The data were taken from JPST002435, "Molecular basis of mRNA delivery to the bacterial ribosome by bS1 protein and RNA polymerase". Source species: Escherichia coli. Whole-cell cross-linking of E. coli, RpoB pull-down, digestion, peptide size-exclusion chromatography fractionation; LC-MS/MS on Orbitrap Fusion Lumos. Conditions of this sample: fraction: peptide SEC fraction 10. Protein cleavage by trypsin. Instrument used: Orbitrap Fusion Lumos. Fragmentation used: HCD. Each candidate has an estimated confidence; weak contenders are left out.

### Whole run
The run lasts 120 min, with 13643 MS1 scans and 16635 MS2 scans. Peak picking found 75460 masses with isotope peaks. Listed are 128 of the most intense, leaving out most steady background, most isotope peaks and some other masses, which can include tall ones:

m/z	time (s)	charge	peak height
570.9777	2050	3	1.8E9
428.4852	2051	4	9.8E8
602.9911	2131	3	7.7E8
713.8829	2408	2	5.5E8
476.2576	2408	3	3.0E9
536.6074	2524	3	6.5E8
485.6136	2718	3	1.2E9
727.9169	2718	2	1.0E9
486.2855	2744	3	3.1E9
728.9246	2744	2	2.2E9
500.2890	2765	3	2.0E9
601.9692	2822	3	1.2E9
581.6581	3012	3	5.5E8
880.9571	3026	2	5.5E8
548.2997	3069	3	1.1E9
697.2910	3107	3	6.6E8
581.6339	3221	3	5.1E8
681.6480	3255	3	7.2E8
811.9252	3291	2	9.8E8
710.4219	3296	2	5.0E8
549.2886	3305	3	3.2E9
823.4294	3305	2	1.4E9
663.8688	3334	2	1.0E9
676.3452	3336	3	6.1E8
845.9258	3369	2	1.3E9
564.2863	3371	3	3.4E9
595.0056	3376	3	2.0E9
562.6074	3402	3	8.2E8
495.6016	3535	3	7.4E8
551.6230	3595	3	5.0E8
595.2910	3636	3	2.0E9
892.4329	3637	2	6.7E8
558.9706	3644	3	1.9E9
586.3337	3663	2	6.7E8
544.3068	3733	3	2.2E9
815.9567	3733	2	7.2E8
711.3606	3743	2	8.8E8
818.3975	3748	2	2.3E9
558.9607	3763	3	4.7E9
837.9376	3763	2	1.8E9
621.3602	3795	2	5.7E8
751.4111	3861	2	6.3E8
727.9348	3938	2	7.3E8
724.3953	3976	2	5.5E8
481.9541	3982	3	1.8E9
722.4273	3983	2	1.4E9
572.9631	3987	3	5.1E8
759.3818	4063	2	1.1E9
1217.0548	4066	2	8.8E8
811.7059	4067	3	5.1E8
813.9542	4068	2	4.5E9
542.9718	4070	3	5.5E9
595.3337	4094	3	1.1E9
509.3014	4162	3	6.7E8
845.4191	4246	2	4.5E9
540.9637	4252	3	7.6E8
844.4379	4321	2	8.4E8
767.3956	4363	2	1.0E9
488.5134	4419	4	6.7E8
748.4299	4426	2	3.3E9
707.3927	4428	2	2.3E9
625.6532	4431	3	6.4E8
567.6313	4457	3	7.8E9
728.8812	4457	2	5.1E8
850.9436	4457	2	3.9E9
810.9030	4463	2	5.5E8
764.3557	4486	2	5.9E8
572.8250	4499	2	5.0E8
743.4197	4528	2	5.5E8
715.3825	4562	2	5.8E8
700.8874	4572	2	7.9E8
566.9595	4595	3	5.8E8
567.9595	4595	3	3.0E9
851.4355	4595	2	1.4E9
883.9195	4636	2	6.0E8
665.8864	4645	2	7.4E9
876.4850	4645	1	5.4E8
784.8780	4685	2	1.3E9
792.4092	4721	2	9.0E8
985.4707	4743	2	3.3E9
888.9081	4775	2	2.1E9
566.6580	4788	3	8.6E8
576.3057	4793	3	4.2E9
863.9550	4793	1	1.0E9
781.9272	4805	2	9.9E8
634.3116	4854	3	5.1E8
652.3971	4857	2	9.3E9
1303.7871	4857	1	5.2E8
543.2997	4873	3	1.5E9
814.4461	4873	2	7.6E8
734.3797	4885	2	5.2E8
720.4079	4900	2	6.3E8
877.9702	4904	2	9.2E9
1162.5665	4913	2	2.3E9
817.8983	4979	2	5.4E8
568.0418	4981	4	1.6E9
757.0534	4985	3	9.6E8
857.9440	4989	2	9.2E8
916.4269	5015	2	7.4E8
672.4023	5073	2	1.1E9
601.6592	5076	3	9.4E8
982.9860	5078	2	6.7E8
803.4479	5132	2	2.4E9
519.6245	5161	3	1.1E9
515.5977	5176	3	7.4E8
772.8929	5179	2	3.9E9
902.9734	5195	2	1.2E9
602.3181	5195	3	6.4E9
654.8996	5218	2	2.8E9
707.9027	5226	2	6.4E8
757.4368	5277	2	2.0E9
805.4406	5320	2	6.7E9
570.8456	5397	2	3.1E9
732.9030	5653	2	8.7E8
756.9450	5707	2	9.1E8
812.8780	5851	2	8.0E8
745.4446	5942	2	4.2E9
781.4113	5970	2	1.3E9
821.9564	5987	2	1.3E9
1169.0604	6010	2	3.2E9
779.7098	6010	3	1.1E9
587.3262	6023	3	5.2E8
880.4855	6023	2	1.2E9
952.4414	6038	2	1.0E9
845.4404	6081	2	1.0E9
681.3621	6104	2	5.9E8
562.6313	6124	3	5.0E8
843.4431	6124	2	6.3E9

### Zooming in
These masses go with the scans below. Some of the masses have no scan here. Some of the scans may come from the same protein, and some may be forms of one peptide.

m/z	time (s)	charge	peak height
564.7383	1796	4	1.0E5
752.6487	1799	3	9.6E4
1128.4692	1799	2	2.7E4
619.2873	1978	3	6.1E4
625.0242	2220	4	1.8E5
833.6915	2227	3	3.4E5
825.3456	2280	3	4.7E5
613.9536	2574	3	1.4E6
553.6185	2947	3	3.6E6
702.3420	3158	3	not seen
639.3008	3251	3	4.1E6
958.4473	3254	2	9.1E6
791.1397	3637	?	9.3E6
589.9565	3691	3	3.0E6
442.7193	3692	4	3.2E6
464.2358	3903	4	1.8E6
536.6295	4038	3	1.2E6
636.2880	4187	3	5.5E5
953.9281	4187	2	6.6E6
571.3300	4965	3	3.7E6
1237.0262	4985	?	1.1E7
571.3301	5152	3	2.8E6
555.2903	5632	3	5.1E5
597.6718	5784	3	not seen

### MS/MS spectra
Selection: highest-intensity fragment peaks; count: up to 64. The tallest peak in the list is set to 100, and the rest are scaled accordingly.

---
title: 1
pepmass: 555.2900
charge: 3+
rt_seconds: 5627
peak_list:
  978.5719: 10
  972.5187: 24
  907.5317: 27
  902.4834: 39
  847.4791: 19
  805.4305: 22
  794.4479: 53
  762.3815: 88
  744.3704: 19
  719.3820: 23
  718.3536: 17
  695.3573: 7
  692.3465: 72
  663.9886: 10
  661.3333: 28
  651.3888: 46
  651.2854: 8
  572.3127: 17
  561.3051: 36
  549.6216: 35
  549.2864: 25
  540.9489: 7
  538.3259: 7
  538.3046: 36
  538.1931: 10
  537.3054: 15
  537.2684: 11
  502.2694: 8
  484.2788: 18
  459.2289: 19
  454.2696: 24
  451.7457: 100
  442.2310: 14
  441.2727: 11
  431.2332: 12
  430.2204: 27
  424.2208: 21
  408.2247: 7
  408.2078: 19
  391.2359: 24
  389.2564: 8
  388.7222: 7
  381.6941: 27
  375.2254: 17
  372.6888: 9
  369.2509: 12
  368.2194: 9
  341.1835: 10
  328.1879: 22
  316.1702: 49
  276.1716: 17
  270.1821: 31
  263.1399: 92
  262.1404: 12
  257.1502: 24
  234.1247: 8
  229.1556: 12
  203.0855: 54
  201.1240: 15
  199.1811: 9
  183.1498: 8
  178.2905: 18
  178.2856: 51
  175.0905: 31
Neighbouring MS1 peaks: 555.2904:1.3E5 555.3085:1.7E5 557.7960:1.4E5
Top candidate: DIRFETPLMWIDK [firm, 99%]
Protein: 7-cyano-7-deazaguanine synthase (queC, Q8XE52)
Annotated peaks:
451.75: y7++
762.38: b6
692.35: y5
902.48: y7
561.31: y4
549.62: precursor-H2O+++ iso1
661.33: b5
381.69: b6++
430.22: b7++
549.29: precursor-H2O+++
972.52: b8
805.43: y6
744.37: b6-H2O
375.23: y3
201.12: a2
262.14: y2
372.69: b6-H2O++
502.27: y8++

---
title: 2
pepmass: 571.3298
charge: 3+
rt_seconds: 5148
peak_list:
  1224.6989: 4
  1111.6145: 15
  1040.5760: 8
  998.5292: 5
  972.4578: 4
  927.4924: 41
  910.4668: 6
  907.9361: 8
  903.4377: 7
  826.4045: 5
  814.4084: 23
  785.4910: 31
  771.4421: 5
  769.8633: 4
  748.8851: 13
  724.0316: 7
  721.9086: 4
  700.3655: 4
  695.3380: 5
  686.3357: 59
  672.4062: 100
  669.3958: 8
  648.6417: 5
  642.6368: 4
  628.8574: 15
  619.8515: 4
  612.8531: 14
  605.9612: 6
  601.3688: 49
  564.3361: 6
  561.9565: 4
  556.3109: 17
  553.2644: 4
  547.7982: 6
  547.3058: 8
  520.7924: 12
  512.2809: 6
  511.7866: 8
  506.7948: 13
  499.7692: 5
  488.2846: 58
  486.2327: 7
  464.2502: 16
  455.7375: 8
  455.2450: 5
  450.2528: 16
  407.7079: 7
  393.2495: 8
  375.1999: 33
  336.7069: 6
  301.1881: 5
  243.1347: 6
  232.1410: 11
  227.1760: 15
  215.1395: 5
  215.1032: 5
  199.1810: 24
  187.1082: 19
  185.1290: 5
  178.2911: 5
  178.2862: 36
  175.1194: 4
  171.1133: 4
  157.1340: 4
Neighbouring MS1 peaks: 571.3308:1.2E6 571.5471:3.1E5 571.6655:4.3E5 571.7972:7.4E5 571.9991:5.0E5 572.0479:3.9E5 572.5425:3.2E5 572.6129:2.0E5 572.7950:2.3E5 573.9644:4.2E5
Top candidate: LKGNTGENLLALLE[Methyl]GR [good, 90%]
Protein: Small ribosomal subunit protein uS4 (rpsD, P0A7W0)
Annotated peaks:
672.41: y6
488.28: y4
601.37: y5
927.49: b9
375.20: y3
785.49: y7
199.18: internal LL-CO
814.41: b8
556.31: b11++
464.25: b9++
227.18: internal LL
1111.61: b11
612.85: b12++
520.79: b10++
232.14: y2
547.31: b11-H2O++
393.25: y7++
455.74: b9-NH3++
669.40: b13++
1040.58: b10
511.79: b10-H2O++
407.71: b8++
336.71: y6++
910.47: b9-NH3
512.28: b10-NH3++
547.80: b11-NH3++
301.19: y5++
455.25: b9-H2O++
185.13: internal LA
157.13: internal LA-CO
1224.70: b12
175.12: y1
700.37: b7

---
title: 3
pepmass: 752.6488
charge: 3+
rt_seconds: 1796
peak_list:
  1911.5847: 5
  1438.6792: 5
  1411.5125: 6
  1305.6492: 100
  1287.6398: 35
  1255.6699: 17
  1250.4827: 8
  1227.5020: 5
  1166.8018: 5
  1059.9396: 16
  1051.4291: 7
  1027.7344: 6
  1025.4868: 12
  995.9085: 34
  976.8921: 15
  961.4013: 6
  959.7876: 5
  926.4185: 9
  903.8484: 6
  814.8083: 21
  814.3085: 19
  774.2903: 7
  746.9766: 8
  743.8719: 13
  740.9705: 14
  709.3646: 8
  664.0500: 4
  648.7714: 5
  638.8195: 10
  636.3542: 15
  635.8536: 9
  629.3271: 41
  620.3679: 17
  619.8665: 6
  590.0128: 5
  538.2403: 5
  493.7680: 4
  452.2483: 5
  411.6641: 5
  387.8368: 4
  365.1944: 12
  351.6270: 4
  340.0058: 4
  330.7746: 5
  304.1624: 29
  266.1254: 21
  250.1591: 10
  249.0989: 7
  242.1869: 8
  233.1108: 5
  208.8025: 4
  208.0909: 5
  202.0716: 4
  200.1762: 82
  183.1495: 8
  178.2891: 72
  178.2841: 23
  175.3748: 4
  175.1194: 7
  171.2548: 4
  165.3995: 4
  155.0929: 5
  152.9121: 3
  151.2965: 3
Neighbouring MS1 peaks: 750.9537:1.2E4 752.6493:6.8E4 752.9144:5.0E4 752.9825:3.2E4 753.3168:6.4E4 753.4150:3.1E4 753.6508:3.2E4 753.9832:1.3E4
Top candidate: HQAISATHC[Carbamidomethyl]C[Carbamidomethyl]EC[Carbamidomethyl]GDPIDER [firm, 99%]
Protein: Conjugal transfer protein TraR (AU473_22640, A0AAN1ALQ8)
Annotated peaks:
629.33: y5
995.91: y17++
304.16: y2
266.13: b2
814.81: b14++ iso1
814.31: b14++
1059.94: y18++
976.89: b17++
1250.48: y10
709.36: b7
746.98: precursor-NH3+++
1051.43: y18-NH3++
175.12: y1
774.29: y12++
249.10: b2-NH3
903.85: y15++
961.40: y8

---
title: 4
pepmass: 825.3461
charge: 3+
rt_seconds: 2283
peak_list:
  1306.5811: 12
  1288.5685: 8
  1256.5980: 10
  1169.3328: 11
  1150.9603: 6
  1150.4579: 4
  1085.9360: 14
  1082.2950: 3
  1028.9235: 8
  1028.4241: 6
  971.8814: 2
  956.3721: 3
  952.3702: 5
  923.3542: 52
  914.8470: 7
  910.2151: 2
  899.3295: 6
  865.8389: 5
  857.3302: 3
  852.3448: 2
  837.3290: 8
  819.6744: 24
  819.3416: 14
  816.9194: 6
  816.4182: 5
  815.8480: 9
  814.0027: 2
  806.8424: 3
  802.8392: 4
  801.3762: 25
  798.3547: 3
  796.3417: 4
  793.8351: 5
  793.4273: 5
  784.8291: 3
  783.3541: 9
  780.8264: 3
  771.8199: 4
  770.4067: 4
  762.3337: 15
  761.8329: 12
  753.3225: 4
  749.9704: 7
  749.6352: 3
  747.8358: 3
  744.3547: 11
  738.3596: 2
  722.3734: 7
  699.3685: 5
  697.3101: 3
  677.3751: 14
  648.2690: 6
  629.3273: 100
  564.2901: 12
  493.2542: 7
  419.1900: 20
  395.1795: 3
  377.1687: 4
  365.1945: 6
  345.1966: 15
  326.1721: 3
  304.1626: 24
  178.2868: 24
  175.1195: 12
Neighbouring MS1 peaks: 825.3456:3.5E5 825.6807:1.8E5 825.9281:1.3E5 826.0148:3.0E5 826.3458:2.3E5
Against scan 3, this peptide measures about 218.09 Da heavier. The peaks in common include that scan's y1, y2 and y5. Shifted by that mass, divided by the ion's charge: scan 3's b14++ to 923.35 (b16++ here), b17++ to 1085.94 (b19++ here).
Top candidate: LNHQAISATHC[Carbamidomethyl]C[Carbamidomethyl]EC[Trioxidation]GDPIDER [good, 90%]
Protein: Conjugal transfer protein TraR (AU473_22640, A0AAN1ALQ8)
Annotated peaks:
629.33: y5
923.35: b16++
801.38: y7
304.16: y2
819.67: precursor-NH3+++
419.19: y3
762.33: b13++ iso1
819.34: precursor-H2O+++
677.38: b6
1085.94: b19++
761.83: b13++
175.12: y1
564.29: b5
744.35: y6
1028.92: b18++ iso1
837.33: b14++
914.85: b16-NH3++
749.97: y19+++ iso1
493.25: b4
899.33: y15++
365.19: b3
1028.42: b18++
1150.96: b20++ iso1
952.37: y8
865.84: b15++
753.32: b13-NH3++
1150.46: b20++
857.33: b15-NH3++
326.17: internal DPI
749.64: y19+++
697.31: b12++
971.88: b17++

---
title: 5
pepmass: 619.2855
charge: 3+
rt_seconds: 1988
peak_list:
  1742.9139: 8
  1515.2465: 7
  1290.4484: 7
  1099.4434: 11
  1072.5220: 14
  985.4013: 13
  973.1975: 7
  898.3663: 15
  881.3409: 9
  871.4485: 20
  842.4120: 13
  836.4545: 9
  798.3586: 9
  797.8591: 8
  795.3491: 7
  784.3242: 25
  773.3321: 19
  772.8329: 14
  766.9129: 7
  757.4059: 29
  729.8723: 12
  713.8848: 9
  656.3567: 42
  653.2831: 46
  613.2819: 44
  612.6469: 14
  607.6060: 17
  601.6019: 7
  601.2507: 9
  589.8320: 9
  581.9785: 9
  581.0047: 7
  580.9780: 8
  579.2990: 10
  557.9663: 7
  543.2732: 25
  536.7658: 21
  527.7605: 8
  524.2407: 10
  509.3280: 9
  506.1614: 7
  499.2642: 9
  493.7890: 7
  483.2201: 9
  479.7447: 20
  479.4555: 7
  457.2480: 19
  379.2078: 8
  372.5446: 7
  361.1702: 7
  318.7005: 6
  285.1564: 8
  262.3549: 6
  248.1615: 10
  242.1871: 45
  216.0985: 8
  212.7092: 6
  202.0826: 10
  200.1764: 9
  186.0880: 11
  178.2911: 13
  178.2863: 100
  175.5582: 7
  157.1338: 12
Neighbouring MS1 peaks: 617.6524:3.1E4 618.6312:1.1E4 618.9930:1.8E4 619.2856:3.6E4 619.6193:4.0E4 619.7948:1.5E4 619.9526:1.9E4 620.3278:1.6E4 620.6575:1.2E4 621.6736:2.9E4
Top candidate: RPTGMLTNSNMEEM[Oxidation]TK [firm, 99%]
Protein: Replicative helicase loader DnaC (dnaC, P0AEF2)
Annotated peaks:
653.28: y5
613.28: precursor-H2O+++
656.36: b6
757.41: b7
543.27: b5
784.32: y6
536.77: b10++
479.74: b9++
871.45: b8
898.37: y7
1072.52: b10
985.40: y8
1099.44: y9
248.16: y2
524.24: y4
881.34: y7-NH3
379.21: b7++
527.76: b10-H2O++

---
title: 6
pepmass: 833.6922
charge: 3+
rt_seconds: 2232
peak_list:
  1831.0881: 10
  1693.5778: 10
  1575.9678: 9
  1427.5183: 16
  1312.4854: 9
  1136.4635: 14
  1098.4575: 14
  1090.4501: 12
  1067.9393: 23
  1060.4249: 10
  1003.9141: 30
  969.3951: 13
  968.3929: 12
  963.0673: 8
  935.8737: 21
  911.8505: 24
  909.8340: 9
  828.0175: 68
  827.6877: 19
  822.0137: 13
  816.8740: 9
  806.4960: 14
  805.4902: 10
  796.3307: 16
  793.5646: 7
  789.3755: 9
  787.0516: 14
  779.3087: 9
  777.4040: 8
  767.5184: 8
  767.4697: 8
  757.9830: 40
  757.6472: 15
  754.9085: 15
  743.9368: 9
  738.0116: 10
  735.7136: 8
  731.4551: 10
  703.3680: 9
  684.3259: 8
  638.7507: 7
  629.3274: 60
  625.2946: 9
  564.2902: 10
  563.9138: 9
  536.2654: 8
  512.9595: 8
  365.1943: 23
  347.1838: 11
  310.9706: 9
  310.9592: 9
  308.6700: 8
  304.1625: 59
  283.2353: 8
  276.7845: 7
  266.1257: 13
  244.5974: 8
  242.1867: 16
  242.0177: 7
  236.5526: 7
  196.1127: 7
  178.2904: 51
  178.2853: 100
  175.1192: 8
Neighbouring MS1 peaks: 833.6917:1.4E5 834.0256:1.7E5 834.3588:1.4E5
Compared with scan 4, this peptide measures about 25.04 Da heavier. Shared peaks include scan 4's b3, b5, y1, y2 and y5. Moved by the same mass, divided by the ion's charge: that scan's b16++ to 935.87, b19++ to 1098.46, y15++ to 911.85, y19+++ to 757.98.
Top candidate: LNHQAISATH[Oxidation]C[Carbamidomethyl]C[Carbamidomethyl]EC[Carbamidomethyl]GDPIDER [fair, 70%] or another sequence or form [speculative, 30%]
Protein: Conjugal transfer protein TraR (AU473_22640, A0AAN1ALQ8), if the peptide is right
Annotated peaks:
828.02: precursor-NH3+++
629.33: y5
304.16: y2
757.98: y19+++
1003.91: y17++
911.85: y15++
365.19: b3
1067.94: y18++
935.87: b16++
827.69: precursor-H2O+++
1098.46: b19++
1136.46: y19++
266.13: internal HQ
1090.45: y9
968.39: y16++
347.18: b3-H2O
564.29: b5
625.29: b11++
536.27: b10-H2O++
175.12: y1

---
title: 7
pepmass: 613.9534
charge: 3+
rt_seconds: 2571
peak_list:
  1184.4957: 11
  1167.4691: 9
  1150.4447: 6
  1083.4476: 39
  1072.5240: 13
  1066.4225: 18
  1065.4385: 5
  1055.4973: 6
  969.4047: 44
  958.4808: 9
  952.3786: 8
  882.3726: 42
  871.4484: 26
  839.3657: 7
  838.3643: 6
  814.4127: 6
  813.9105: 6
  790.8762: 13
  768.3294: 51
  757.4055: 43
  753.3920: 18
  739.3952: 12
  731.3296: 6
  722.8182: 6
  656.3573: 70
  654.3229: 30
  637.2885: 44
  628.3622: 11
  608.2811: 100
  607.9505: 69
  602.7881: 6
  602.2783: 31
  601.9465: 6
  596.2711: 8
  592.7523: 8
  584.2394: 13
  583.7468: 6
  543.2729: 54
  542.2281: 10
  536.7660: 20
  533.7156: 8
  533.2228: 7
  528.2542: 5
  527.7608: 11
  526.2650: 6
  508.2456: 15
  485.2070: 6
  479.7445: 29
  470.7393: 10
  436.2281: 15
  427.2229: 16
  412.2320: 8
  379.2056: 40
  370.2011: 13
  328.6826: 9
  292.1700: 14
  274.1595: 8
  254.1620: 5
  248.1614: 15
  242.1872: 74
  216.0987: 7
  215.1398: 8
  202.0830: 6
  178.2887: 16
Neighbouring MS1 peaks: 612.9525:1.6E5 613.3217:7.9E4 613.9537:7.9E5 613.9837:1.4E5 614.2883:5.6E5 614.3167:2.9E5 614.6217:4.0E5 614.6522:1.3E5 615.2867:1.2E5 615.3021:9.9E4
Relative to scan 5, this peptide measures about 16.00 Da lighter. The peaks in common include that scan's b5, b6, b7, b8, b9++, b10, b10++ and y2. Shifted by that mass: scan 5's y4 to 508.25, y5 to 637.29, y6 to 768.33, y7 to 882.37, y8 to 969.40.
Top candidate: RPTGMLTNSNMEEMTK [firm, 99%]
Protein: Replicative helicase loader DnaC (dnaC, P0AEF2)
Annotated peaks:
608.28: precursor-NH3+++
656.36: b6
607.95: precursor-H2O+++
543.27: b5
768.33: y6
637.29: y5
969.40: y8
757.41: b7
882.37: y7
379.21: y3
1083.45: y9
479.74: b9++
871.45: b8
536.77: b10++
1066.42: y9-NH3
427.22: b8-H2O++
508.25: y4
436.23: b8++
248.16: y2
370.20: b7-H2O++
1072.52: b10
584.24: y10-NH3++
739.40: b7-H2O
628.36: a6
1184.50: y10
527.76: b10-H2O++
542.23: y9++
470.74: b9-H2O++
328.68: b6++
958.48: b9
1167.47: y10-NH3
952.38: y8-NH3
215.14: internal LT
412.23: b4
533.72: y9-NH3++
592.75: y10++
533.22: y9-H2O++
216.10: internal TN
485.21: y8++
731.33: b13++
583.75: y10-H2O++
838.36: b15-H2O++
202.08: internal NS
1055.50: b10-NH3
722.82: b13-NH3++
254.16: b2
528.25: b10-NH3++
1065.44: y9-H2O

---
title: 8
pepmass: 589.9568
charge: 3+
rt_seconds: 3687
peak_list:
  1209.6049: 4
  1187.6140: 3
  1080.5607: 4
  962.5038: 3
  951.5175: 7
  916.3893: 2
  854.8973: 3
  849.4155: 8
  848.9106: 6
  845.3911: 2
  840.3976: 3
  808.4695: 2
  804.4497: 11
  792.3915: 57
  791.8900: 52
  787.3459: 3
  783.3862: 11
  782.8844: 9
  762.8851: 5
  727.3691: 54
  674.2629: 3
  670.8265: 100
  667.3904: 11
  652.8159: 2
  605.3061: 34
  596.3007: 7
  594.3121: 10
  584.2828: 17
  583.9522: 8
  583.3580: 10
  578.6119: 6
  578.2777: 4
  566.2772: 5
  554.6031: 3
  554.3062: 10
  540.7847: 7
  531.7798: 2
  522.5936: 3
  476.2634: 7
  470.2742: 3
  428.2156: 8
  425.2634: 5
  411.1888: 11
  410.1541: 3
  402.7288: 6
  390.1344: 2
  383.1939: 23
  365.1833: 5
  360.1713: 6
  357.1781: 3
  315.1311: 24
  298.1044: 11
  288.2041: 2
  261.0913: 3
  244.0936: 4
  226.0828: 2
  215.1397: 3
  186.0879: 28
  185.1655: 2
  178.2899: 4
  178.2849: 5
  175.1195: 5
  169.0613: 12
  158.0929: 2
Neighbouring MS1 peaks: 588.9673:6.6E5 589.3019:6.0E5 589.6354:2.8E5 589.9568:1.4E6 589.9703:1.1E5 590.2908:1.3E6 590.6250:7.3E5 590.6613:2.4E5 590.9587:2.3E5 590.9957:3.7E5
Top candidate: ANELMEEFHIEHLR [firm, 99%]
Protein: Lipopolysaccharide export system ATP-binding protein LptB (lptB, P0A9V3)
Annotated peaks:
670.83: y10++
792.39: y12++ iso1
727.37: y11++
791.89: y12++
605.31: y9++
186.09: b2
315.13: b3
584.28: precursor-NH3+++
169.06: b2-NH3
298.10: b3-NH3
804.45: y6
667.39: y5
783.39: y12-H2O++ iso1
411.19: b4-NH3
554.31: y4
782.88: y12-H2O++
583.95: precursor-H2O+++
428.22: b4
849.42: y13++ iso1
540.78: y8++
476.26: y7++
596.30: y9-H2O++
951.52: y7
848.91: y13++
402.73: y6++
566.28: y13+++
425.26: y3
175.12: y1
1080.56: y8
244.09: internal NE
1209.60: y9
357.18: internal NEL
261.09: internal ME
840.40: y13-NH3++
288.20: y2
158.09: a2
531.78: y8-H2O++
390.13: internal MEE
226.08: internal NE-H2O

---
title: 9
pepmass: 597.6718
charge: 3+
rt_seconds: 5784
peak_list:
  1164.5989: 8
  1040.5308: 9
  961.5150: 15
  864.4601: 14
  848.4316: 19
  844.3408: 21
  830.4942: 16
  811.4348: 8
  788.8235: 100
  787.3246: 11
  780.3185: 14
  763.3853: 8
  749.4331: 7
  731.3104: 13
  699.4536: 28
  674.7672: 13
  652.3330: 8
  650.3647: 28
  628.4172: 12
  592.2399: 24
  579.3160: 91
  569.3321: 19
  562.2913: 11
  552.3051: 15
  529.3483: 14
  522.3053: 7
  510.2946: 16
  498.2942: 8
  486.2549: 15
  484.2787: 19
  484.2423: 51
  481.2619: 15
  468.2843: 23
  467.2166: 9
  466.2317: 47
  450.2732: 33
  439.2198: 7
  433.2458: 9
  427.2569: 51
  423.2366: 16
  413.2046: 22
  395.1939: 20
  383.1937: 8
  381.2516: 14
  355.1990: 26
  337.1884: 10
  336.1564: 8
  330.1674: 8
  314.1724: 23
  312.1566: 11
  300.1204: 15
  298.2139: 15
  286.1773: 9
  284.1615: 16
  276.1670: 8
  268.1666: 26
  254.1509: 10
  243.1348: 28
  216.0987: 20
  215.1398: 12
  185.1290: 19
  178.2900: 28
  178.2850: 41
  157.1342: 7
Top candidate: RLSVYDNLMAVLQIR [good, 90%]
Protein: Lipopolysaccharide export system ATP-binding protein LptB (lptB, P0A9V3)
Annotated peaks:
699.45: y6
848.43: b7
830.49: y7
961.52: b8
481.26: b8++
529.35: y4
628.42: y5

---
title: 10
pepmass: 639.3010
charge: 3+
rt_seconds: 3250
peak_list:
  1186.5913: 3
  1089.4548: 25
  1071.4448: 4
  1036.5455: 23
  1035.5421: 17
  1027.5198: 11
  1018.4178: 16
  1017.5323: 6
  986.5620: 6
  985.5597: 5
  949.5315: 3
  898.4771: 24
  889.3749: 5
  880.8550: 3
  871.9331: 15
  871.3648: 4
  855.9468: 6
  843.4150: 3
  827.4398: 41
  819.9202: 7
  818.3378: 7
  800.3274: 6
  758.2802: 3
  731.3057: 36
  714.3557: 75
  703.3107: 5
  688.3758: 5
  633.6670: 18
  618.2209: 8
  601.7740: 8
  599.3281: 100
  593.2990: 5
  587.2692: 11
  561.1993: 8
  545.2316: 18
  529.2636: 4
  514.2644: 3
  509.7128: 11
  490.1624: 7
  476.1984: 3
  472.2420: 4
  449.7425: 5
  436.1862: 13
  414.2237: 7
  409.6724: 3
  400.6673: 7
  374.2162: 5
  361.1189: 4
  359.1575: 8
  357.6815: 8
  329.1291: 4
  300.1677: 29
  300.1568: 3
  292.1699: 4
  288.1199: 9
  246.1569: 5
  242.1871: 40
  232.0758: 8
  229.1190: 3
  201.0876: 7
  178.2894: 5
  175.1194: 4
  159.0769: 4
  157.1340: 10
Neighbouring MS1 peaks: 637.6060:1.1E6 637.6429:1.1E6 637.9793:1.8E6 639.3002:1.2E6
Top candidate: AC[Carbamidomethyl]EEAGISAEAIDPQQAR [firm, 99%]
Protein: Anaerobic glycerol-3-phosphate dehydrogenase subunit A (glpA, P0A9C1)
Annotated peaks:
599.33: y5
714.36: y6
827.44: y7
731.31: b7
300.17: y5++
1089.45: b11
898.48: y8
1018.42: b10
1027.52: y9
288.12: internal SAE
232.08: b2
561.20: b5
359.16: internal SAEA
618.22: b6
357.68: y6++
201.09: internal EA
490.16: b4
414.22: y7++
818.34: b8
800.33: b8-H2O
889.37: b9
246.16: y2
703.31: a7
374.22: y3
449.74: y8++
593.30: y11++
1071.44: b11-H2O
175.12: y1
871.36: b9-H2O
159.08: internal SA
361.12: b3
229.12: internal ID
300.16: internal AID
514.26: y9++

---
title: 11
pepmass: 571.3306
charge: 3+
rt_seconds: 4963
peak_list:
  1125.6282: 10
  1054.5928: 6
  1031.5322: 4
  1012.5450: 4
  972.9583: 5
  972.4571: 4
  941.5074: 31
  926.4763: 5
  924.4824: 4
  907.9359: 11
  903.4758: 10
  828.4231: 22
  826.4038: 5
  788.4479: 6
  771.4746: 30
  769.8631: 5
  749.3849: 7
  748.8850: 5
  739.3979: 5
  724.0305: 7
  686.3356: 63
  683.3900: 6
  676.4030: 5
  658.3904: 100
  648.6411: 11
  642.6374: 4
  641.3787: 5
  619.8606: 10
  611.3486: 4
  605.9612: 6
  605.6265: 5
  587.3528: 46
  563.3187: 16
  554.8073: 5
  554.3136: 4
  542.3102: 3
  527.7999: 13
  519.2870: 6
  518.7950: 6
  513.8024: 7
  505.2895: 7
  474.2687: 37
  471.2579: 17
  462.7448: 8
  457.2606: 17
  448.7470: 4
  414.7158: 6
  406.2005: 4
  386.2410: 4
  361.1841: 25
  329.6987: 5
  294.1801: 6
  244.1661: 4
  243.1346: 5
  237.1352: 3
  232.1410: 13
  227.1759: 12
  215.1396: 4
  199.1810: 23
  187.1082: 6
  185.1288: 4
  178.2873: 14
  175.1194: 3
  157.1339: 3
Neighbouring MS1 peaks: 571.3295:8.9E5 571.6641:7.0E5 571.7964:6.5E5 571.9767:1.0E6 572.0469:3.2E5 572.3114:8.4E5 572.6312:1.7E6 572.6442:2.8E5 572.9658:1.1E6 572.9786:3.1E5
Top candidate: LKGNTGE[Methyl]NLLALLEGR [fair, 70%] or LK[Methyl]GNTGENLLALLEGR [speculative, 10%] or another sequence or form [speculative, 20%]
Too few site-determining ions to place the modification firmly.
Protein: Small ribosomal subunit protein uS4 (rpsD, P0A7W0), if the peptide is right
Annotated peaks (first sequence):
658.39: y6
587.35: y5
474.27: y4
941.51: b9
771.47: y7
361.18: y3
199.18: internal LL-CO
828.42: b8
471.26: b9++
563.32: b11++
232.14: y2
527.80: b10++
227.18: internal LL
1125.63: b11
619.86: b12++
462.74: b9-NH3++
519.29: b10-NH3++
1054.59: b10
414.72: b8++
294.18: y5++
518.80: b10-H2O++
243.13: internal LE
676.40: b13++
329.70: y6++
554.81: b11-NH3++
185.13: internal LA
611.35: b12-NH3++
386.24: y7++
215.14: internal LE-CO
924.48: b9-NH3
406.20: b8-NH3++
554.31: b11-H2O++
175.12: y1
157.13: internal LA-CO

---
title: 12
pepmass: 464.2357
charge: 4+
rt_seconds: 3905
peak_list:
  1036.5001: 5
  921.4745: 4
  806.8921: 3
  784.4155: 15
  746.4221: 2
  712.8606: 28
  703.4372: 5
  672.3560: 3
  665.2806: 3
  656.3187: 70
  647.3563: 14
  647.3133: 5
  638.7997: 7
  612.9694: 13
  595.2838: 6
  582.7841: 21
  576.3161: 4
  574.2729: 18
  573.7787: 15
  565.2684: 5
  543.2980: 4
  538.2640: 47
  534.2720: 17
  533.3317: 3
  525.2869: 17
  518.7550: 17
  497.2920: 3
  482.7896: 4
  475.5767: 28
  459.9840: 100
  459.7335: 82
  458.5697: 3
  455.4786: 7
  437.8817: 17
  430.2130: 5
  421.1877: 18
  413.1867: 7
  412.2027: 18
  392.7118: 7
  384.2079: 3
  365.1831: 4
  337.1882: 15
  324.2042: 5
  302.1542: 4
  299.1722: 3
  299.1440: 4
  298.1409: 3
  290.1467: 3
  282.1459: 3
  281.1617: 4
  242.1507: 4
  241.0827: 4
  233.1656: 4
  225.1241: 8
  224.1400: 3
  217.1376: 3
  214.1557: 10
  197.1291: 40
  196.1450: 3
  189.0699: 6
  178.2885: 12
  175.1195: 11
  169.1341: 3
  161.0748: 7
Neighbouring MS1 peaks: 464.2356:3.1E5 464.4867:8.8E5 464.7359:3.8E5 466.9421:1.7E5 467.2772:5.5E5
Top candidate: QIGMIFQDHHLLMDR [firm, 99%]
Protein: Cell division ATP-binding protein FtsE (ftsE, P0A9R9)
Annotated peaks:
459.98: precursor-NH3++++
459.73: precursor-H2O++++
656.32: y10++
538.26: y13+++
475.58: y11+++
712.86: y11++
582.78: y9++
574.27: y9-NH3++
412.20: b4-H2O
421.19: y3
525.29: b5-H2O
437.88: y10+++
518.76: y8++
534.27: y4
784.42: y6
573.78: y9-H2O++
647.36: y5
175.12: y1
214.16: a2
225.12: b2-NH3
161.07: internal GM-CO
392.71: y6++
413.19: b4-NH3
189.07: internal GM
595.28: b10-H2O++
1036.50: y8
647.31: y10-H2O++
430.21: b4
921.47: y7
302.15: internal IGM
281.16: b3-H2O
242.15: b2
543.30: b5
672.36: b6-H2O
806.89: y13++
290.15: y2
299.17: b3
224.14: b2-H2O
282.15: b3-NH3

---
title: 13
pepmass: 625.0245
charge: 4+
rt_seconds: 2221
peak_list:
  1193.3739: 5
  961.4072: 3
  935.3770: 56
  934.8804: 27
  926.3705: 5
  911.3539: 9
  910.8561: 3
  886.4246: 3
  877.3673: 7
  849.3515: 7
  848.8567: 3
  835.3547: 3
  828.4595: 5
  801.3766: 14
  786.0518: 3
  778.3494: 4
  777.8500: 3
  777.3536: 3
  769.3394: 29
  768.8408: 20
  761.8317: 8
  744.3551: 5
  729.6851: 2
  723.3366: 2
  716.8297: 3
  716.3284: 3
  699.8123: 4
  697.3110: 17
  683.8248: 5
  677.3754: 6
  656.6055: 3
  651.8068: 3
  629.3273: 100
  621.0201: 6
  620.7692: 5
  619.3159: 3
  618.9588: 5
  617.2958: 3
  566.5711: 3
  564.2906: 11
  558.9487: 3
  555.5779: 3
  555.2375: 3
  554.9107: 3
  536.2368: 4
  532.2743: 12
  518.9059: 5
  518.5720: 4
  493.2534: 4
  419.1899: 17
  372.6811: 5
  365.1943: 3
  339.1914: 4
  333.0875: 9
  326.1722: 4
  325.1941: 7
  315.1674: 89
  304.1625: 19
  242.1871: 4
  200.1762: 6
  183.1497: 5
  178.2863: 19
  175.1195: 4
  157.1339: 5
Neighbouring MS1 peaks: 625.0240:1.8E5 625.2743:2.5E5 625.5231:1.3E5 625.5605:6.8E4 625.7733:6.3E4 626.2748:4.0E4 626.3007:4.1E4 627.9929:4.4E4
Relative to scan 4, the neutral mass is about 23.05 Da heavier. The peaks in common include scan 4's b6, b12++, y1, y2, y3, y5, y6 and y7. Moved by the same mass, divided by the ion's charge: scan 4's b14++ to 848.86, b15++ to 877.37, b16++ to 934.88, y15++ to 910.86.
Top candidate: LNHQAISATHC[Carbamidomethyl]C[Carbamidomethyl]E[Methyl]C[Carbamidomethyl]GDPIDER [good, 90%]
Protein: Conjugal transfer protein TraR (AU473_22640, A0AAN1ALQ8)
Annotated peaks:
629.33: y5
315.17: y5++
935.38: b16++ iso1
769.34: b13++ iso1
934.88: b16++
768.84: b13++
304.16: y2
697.31: b12++
419.19: y3
801.38: y7
532.27: y4
564.29: b5
333.09: internal C[Carbamidomethyl]GD
877.37: b15++
621.02: precursor-NH3++++ iso1
677.38: b6
744.36: y6
620.77: precursor-NH3++++
926.37: b16-NH3++
372.68: y6++
326.17: internal DPI
493.25: b4
175.12: y1
339.19: b6++
910.86: y15++
365.19: b3
617.30: b11++
961.41: y8
848.86: b14++

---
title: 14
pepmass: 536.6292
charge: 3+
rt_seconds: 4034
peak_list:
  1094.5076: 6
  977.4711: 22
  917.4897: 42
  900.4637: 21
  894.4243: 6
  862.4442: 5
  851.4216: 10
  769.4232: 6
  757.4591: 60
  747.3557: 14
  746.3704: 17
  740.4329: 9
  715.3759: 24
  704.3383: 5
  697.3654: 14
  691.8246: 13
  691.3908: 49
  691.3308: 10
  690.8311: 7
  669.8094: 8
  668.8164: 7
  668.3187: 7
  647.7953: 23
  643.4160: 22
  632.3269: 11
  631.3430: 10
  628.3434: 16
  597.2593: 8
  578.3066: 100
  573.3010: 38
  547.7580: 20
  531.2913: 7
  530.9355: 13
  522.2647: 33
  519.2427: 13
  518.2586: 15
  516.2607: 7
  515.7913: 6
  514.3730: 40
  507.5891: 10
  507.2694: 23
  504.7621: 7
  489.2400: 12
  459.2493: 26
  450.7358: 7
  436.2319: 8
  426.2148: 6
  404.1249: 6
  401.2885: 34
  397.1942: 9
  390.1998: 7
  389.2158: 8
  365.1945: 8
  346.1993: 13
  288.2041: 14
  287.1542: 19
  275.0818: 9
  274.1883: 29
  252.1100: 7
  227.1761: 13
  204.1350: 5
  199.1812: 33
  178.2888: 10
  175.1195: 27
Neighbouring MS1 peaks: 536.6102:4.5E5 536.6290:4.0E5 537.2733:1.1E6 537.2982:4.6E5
Top candidate: NHLAAAIC[Carbamidomethyl]NELLLR [firm, 99%]
Protein: Replicative helicase loader DnaC (dnaC, P0AEF2)
Annotated peaks:
578.31: b6
757.46: y6
691.39: b7
917.49: y7
514.37: y4
401.29: y3
199.18: internal LL-CO
175.12: y1
459.25: y7++
507.27: b5
643.42: y5
900.46: y7-NH3
547.76: b10++
288.20: y2
227.18: internal LL
346.20: b7++
851.42: b8
740.43: y6-NH3
275.08: internal C[Carbamidomethyl]N
436.23: b4
365.19: b3
252.11: b2
450.74: y7-NH3++
404.12: internal C[Carbamidomethyl]NE
426.21: b8++
515.79: y8++
1094.51: b10
Probably mixed in: LRGETASFDIEANGK (3+, m/z 536.61): y2 204.14, y4 389.22, y5 518.26, b6 628.34, y6 631.34, b7 715.38, y7 746.37, b8 862.44, b9 977.47

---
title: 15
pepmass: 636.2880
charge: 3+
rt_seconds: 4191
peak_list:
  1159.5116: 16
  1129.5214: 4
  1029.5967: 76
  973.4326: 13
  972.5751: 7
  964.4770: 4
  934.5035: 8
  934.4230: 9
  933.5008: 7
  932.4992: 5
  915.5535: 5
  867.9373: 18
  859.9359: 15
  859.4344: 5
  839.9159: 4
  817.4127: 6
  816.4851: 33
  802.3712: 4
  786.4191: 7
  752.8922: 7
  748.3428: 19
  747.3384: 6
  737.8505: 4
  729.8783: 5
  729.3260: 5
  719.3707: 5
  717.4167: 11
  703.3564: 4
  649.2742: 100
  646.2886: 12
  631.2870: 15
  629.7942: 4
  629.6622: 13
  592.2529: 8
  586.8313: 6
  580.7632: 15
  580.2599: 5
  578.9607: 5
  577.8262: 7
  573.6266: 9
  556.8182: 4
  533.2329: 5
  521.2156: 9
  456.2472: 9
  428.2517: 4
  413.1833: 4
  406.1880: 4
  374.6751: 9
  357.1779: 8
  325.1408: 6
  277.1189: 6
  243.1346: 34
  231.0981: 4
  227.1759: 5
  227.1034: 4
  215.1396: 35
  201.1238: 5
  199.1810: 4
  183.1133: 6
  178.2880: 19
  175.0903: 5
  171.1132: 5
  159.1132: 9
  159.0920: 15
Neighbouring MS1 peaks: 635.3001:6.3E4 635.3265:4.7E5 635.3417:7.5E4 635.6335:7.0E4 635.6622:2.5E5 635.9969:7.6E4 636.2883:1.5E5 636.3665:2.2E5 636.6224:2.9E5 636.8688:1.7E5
Top candidate: AMSDLQTPEWVGADC[Carbamidomethyl]AR [firm, 99%]
Protein: Metalloprotease PmbA (pmbA, P0AFK1)
Annotated peaks:
649.27: y6
748.34: y7
1159.51: b10
159.09: imm(W)
631.29: y11++
580.76: y10++
973.43: b9
646.29: b6
934.42: y8
521.22: y4
374.68: y7++
592.25: y5
357.18: internal DLQ
325.14: y6++
747.34: b7
175.09: a2
729.33: b7-H2O
406.19: y3
413.18: internal PEW

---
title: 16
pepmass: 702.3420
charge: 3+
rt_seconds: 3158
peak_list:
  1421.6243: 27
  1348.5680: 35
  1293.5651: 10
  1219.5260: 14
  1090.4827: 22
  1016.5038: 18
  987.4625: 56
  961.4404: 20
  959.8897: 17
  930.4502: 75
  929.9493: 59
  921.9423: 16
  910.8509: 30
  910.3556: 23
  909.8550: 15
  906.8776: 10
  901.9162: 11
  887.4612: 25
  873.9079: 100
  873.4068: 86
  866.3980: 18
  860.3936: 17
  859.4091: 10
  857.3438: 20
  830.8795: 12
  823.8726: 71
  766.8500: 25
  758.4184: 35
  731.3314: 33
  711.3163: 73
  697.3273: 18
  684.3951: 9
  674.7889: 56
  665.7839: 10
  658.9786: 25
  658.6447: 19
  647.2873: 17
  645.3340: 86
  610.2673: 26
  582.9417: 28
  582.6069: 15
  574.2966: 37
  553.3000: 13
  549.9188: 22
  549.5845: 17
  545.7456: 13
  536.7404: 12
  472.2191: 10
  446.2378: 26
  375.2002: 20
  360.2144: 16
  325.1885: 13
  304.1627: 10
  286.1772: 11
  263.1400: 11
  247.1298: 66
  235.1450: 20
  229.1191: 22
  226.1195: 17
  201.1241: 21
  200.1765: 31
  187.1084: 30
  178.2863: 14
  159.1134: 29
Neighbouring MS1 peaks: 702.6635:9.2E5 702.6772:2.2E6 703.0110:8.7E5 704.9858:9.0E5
Top candidate: VYAGN[Deamidated]EHNHAAQQPQVLDI [tentative, 40%] or VYAGNEHN[Deamidated]HAAQQPQVLDI [speculative, 30%] or VYAGNEHNHAAQ[Deamidated]QPQVLDI [speculative, 10%] or another sequence or form [speculative, 20%]
Too few site-determining ions to place the modification firmly.
Protein: Large ribosomal subunit protein uL13 (rplM, P0AA12)
Annotated peaks (first sequence):
873.91: b16++ iso1
873.41: b16++
930.45: b17++ iso1
711.32: b13++
823.87: b15++
247.13: y2
929.95: b17++
987.46: b18++
1421.62: b13
229.12: y2-H2O
235.15: a2
647.29: b12++
360.21: y3
921.94: y17++
325.19: internal PQV
553.30: internal PQVLD
263.14: b2
1293.57: b12
684.40: y6

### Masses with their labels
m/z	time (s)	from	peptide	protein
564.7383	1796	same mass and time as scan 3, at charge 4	HQAISATHC[Carbamidomethyl]C[Carbamidomethyl]EC[Carbamidomethyl]GDPIDER	Conjugal transfer protein TraR (A0AAN1ALQ8)
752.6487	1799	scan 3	HQAISATHC[Carbamidomethyl]C[Carbamidomethyl]EC[Carbamidomethyl]GDPIDER	Conjugal transfer protein TraR (A0AAN1ALQ8)
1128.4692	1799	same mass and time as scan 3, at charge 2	HQAISATHC[Carbamidomethyl]C[Carbamidomethyl]EC[Carbamidomethyl]GDPIDER	Conjugal transfer protein TraR (A0AAN1ALQ8)
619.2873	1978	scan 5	RPTGMLTNSNMEEM[Oxidation]TK	dnaC
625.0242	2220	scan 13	LNHQAISATHC[Carbamidomethyl]C[Carbamidomethyl]E[Methyl]C[Carbamidomethyl]GDPIDER	Conjugal transfer protein TraR (A0AAN1ALQ8)
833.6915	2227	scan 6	LNHQAISATH[Oxidation]C[Carbamidomethyl]C[Carbamidomethyl]EC[Carbamidomethyl]GDPIDER (uncertain)	Conjugal transfer protein TraR (A0AAN1ALQ8), if the peptide is right
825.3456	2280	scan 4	LNHQAISATHC[Carbamidomethyl]C[Carbamidomethyl]EC[Trioxidation]GDPIDER	Conjugal transfer protein TraR (A0AAN1ALQ8)
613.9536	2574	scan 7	RPTGMLTNSNMEEMTK	dnaC
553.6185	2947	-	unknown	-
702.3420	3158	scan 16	VYAGN[Deamidated]EHNHAAQQPQVLDI (site uncertain)	rplM
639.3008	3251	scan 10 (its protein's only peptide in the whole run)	AC[Carbamidomethyl]EEAGISAEAIDPQQAR	glpA (rests on one peptide)
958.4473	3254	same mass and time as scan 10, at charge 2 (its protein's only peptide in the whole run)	AC[Carbamidomethyl]EEAGISAEAIDPQQAR	glpA (rests on one peptide)
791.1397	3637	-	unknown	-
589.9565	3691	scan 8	ANELMEEFHIEHLR	lptB
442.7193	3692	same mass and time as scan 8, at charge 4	ANELMEEFHIEHLR	lptB
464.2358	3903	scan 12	QIGMIFQDHHLLMDR	ftsE
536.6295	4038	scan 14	NHLAAAIC[Carbamidomethyl]NELLLR	dnaC
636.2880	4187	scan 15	AMSDLQTPEWVGADC[Carbamidomethyl]AR	pmbA
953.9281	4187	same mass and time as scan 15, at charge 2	AMSDLQTPEWVGADC[Carbamidomethyl]AR	pmbA
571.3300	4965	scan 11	LKGNTGE[Methyl]NLLALLEGR (uncertain)	rpsD, if the peptide is right
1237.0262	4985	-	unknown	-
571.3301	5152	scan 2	LKGNTGENLLALLE[Methyl]GR	rpsD
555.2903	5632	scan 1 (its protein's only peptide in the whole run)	DIRFETPLMWIDK	queC (rests on one peptide)
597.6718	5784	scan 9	RLSVYDNLMAVLQIR	lptB

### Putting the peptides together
- Scans 3, 4 and 13: 2 peptides of Conjugal transfer protein TraR (AU473_22640, A0AAN1ALQ8). These scans cover residues 25-45 of its 73 residues. Scan 6 may belong here too.
- Scans 5, 7 and 14: 2 peptides of Replicative helicase loader DnaC (dnaC, P0AEF2). These scans cover residues 113-126 and 196-211 of its 245 residues.
- Scans 8 and 9: 2 peptides of Lipopolysaccharide export system ATP-binding protein LptB (lptB, P0A9V3). These scans cover residues 92-106 and 118-131 of its 241 residues.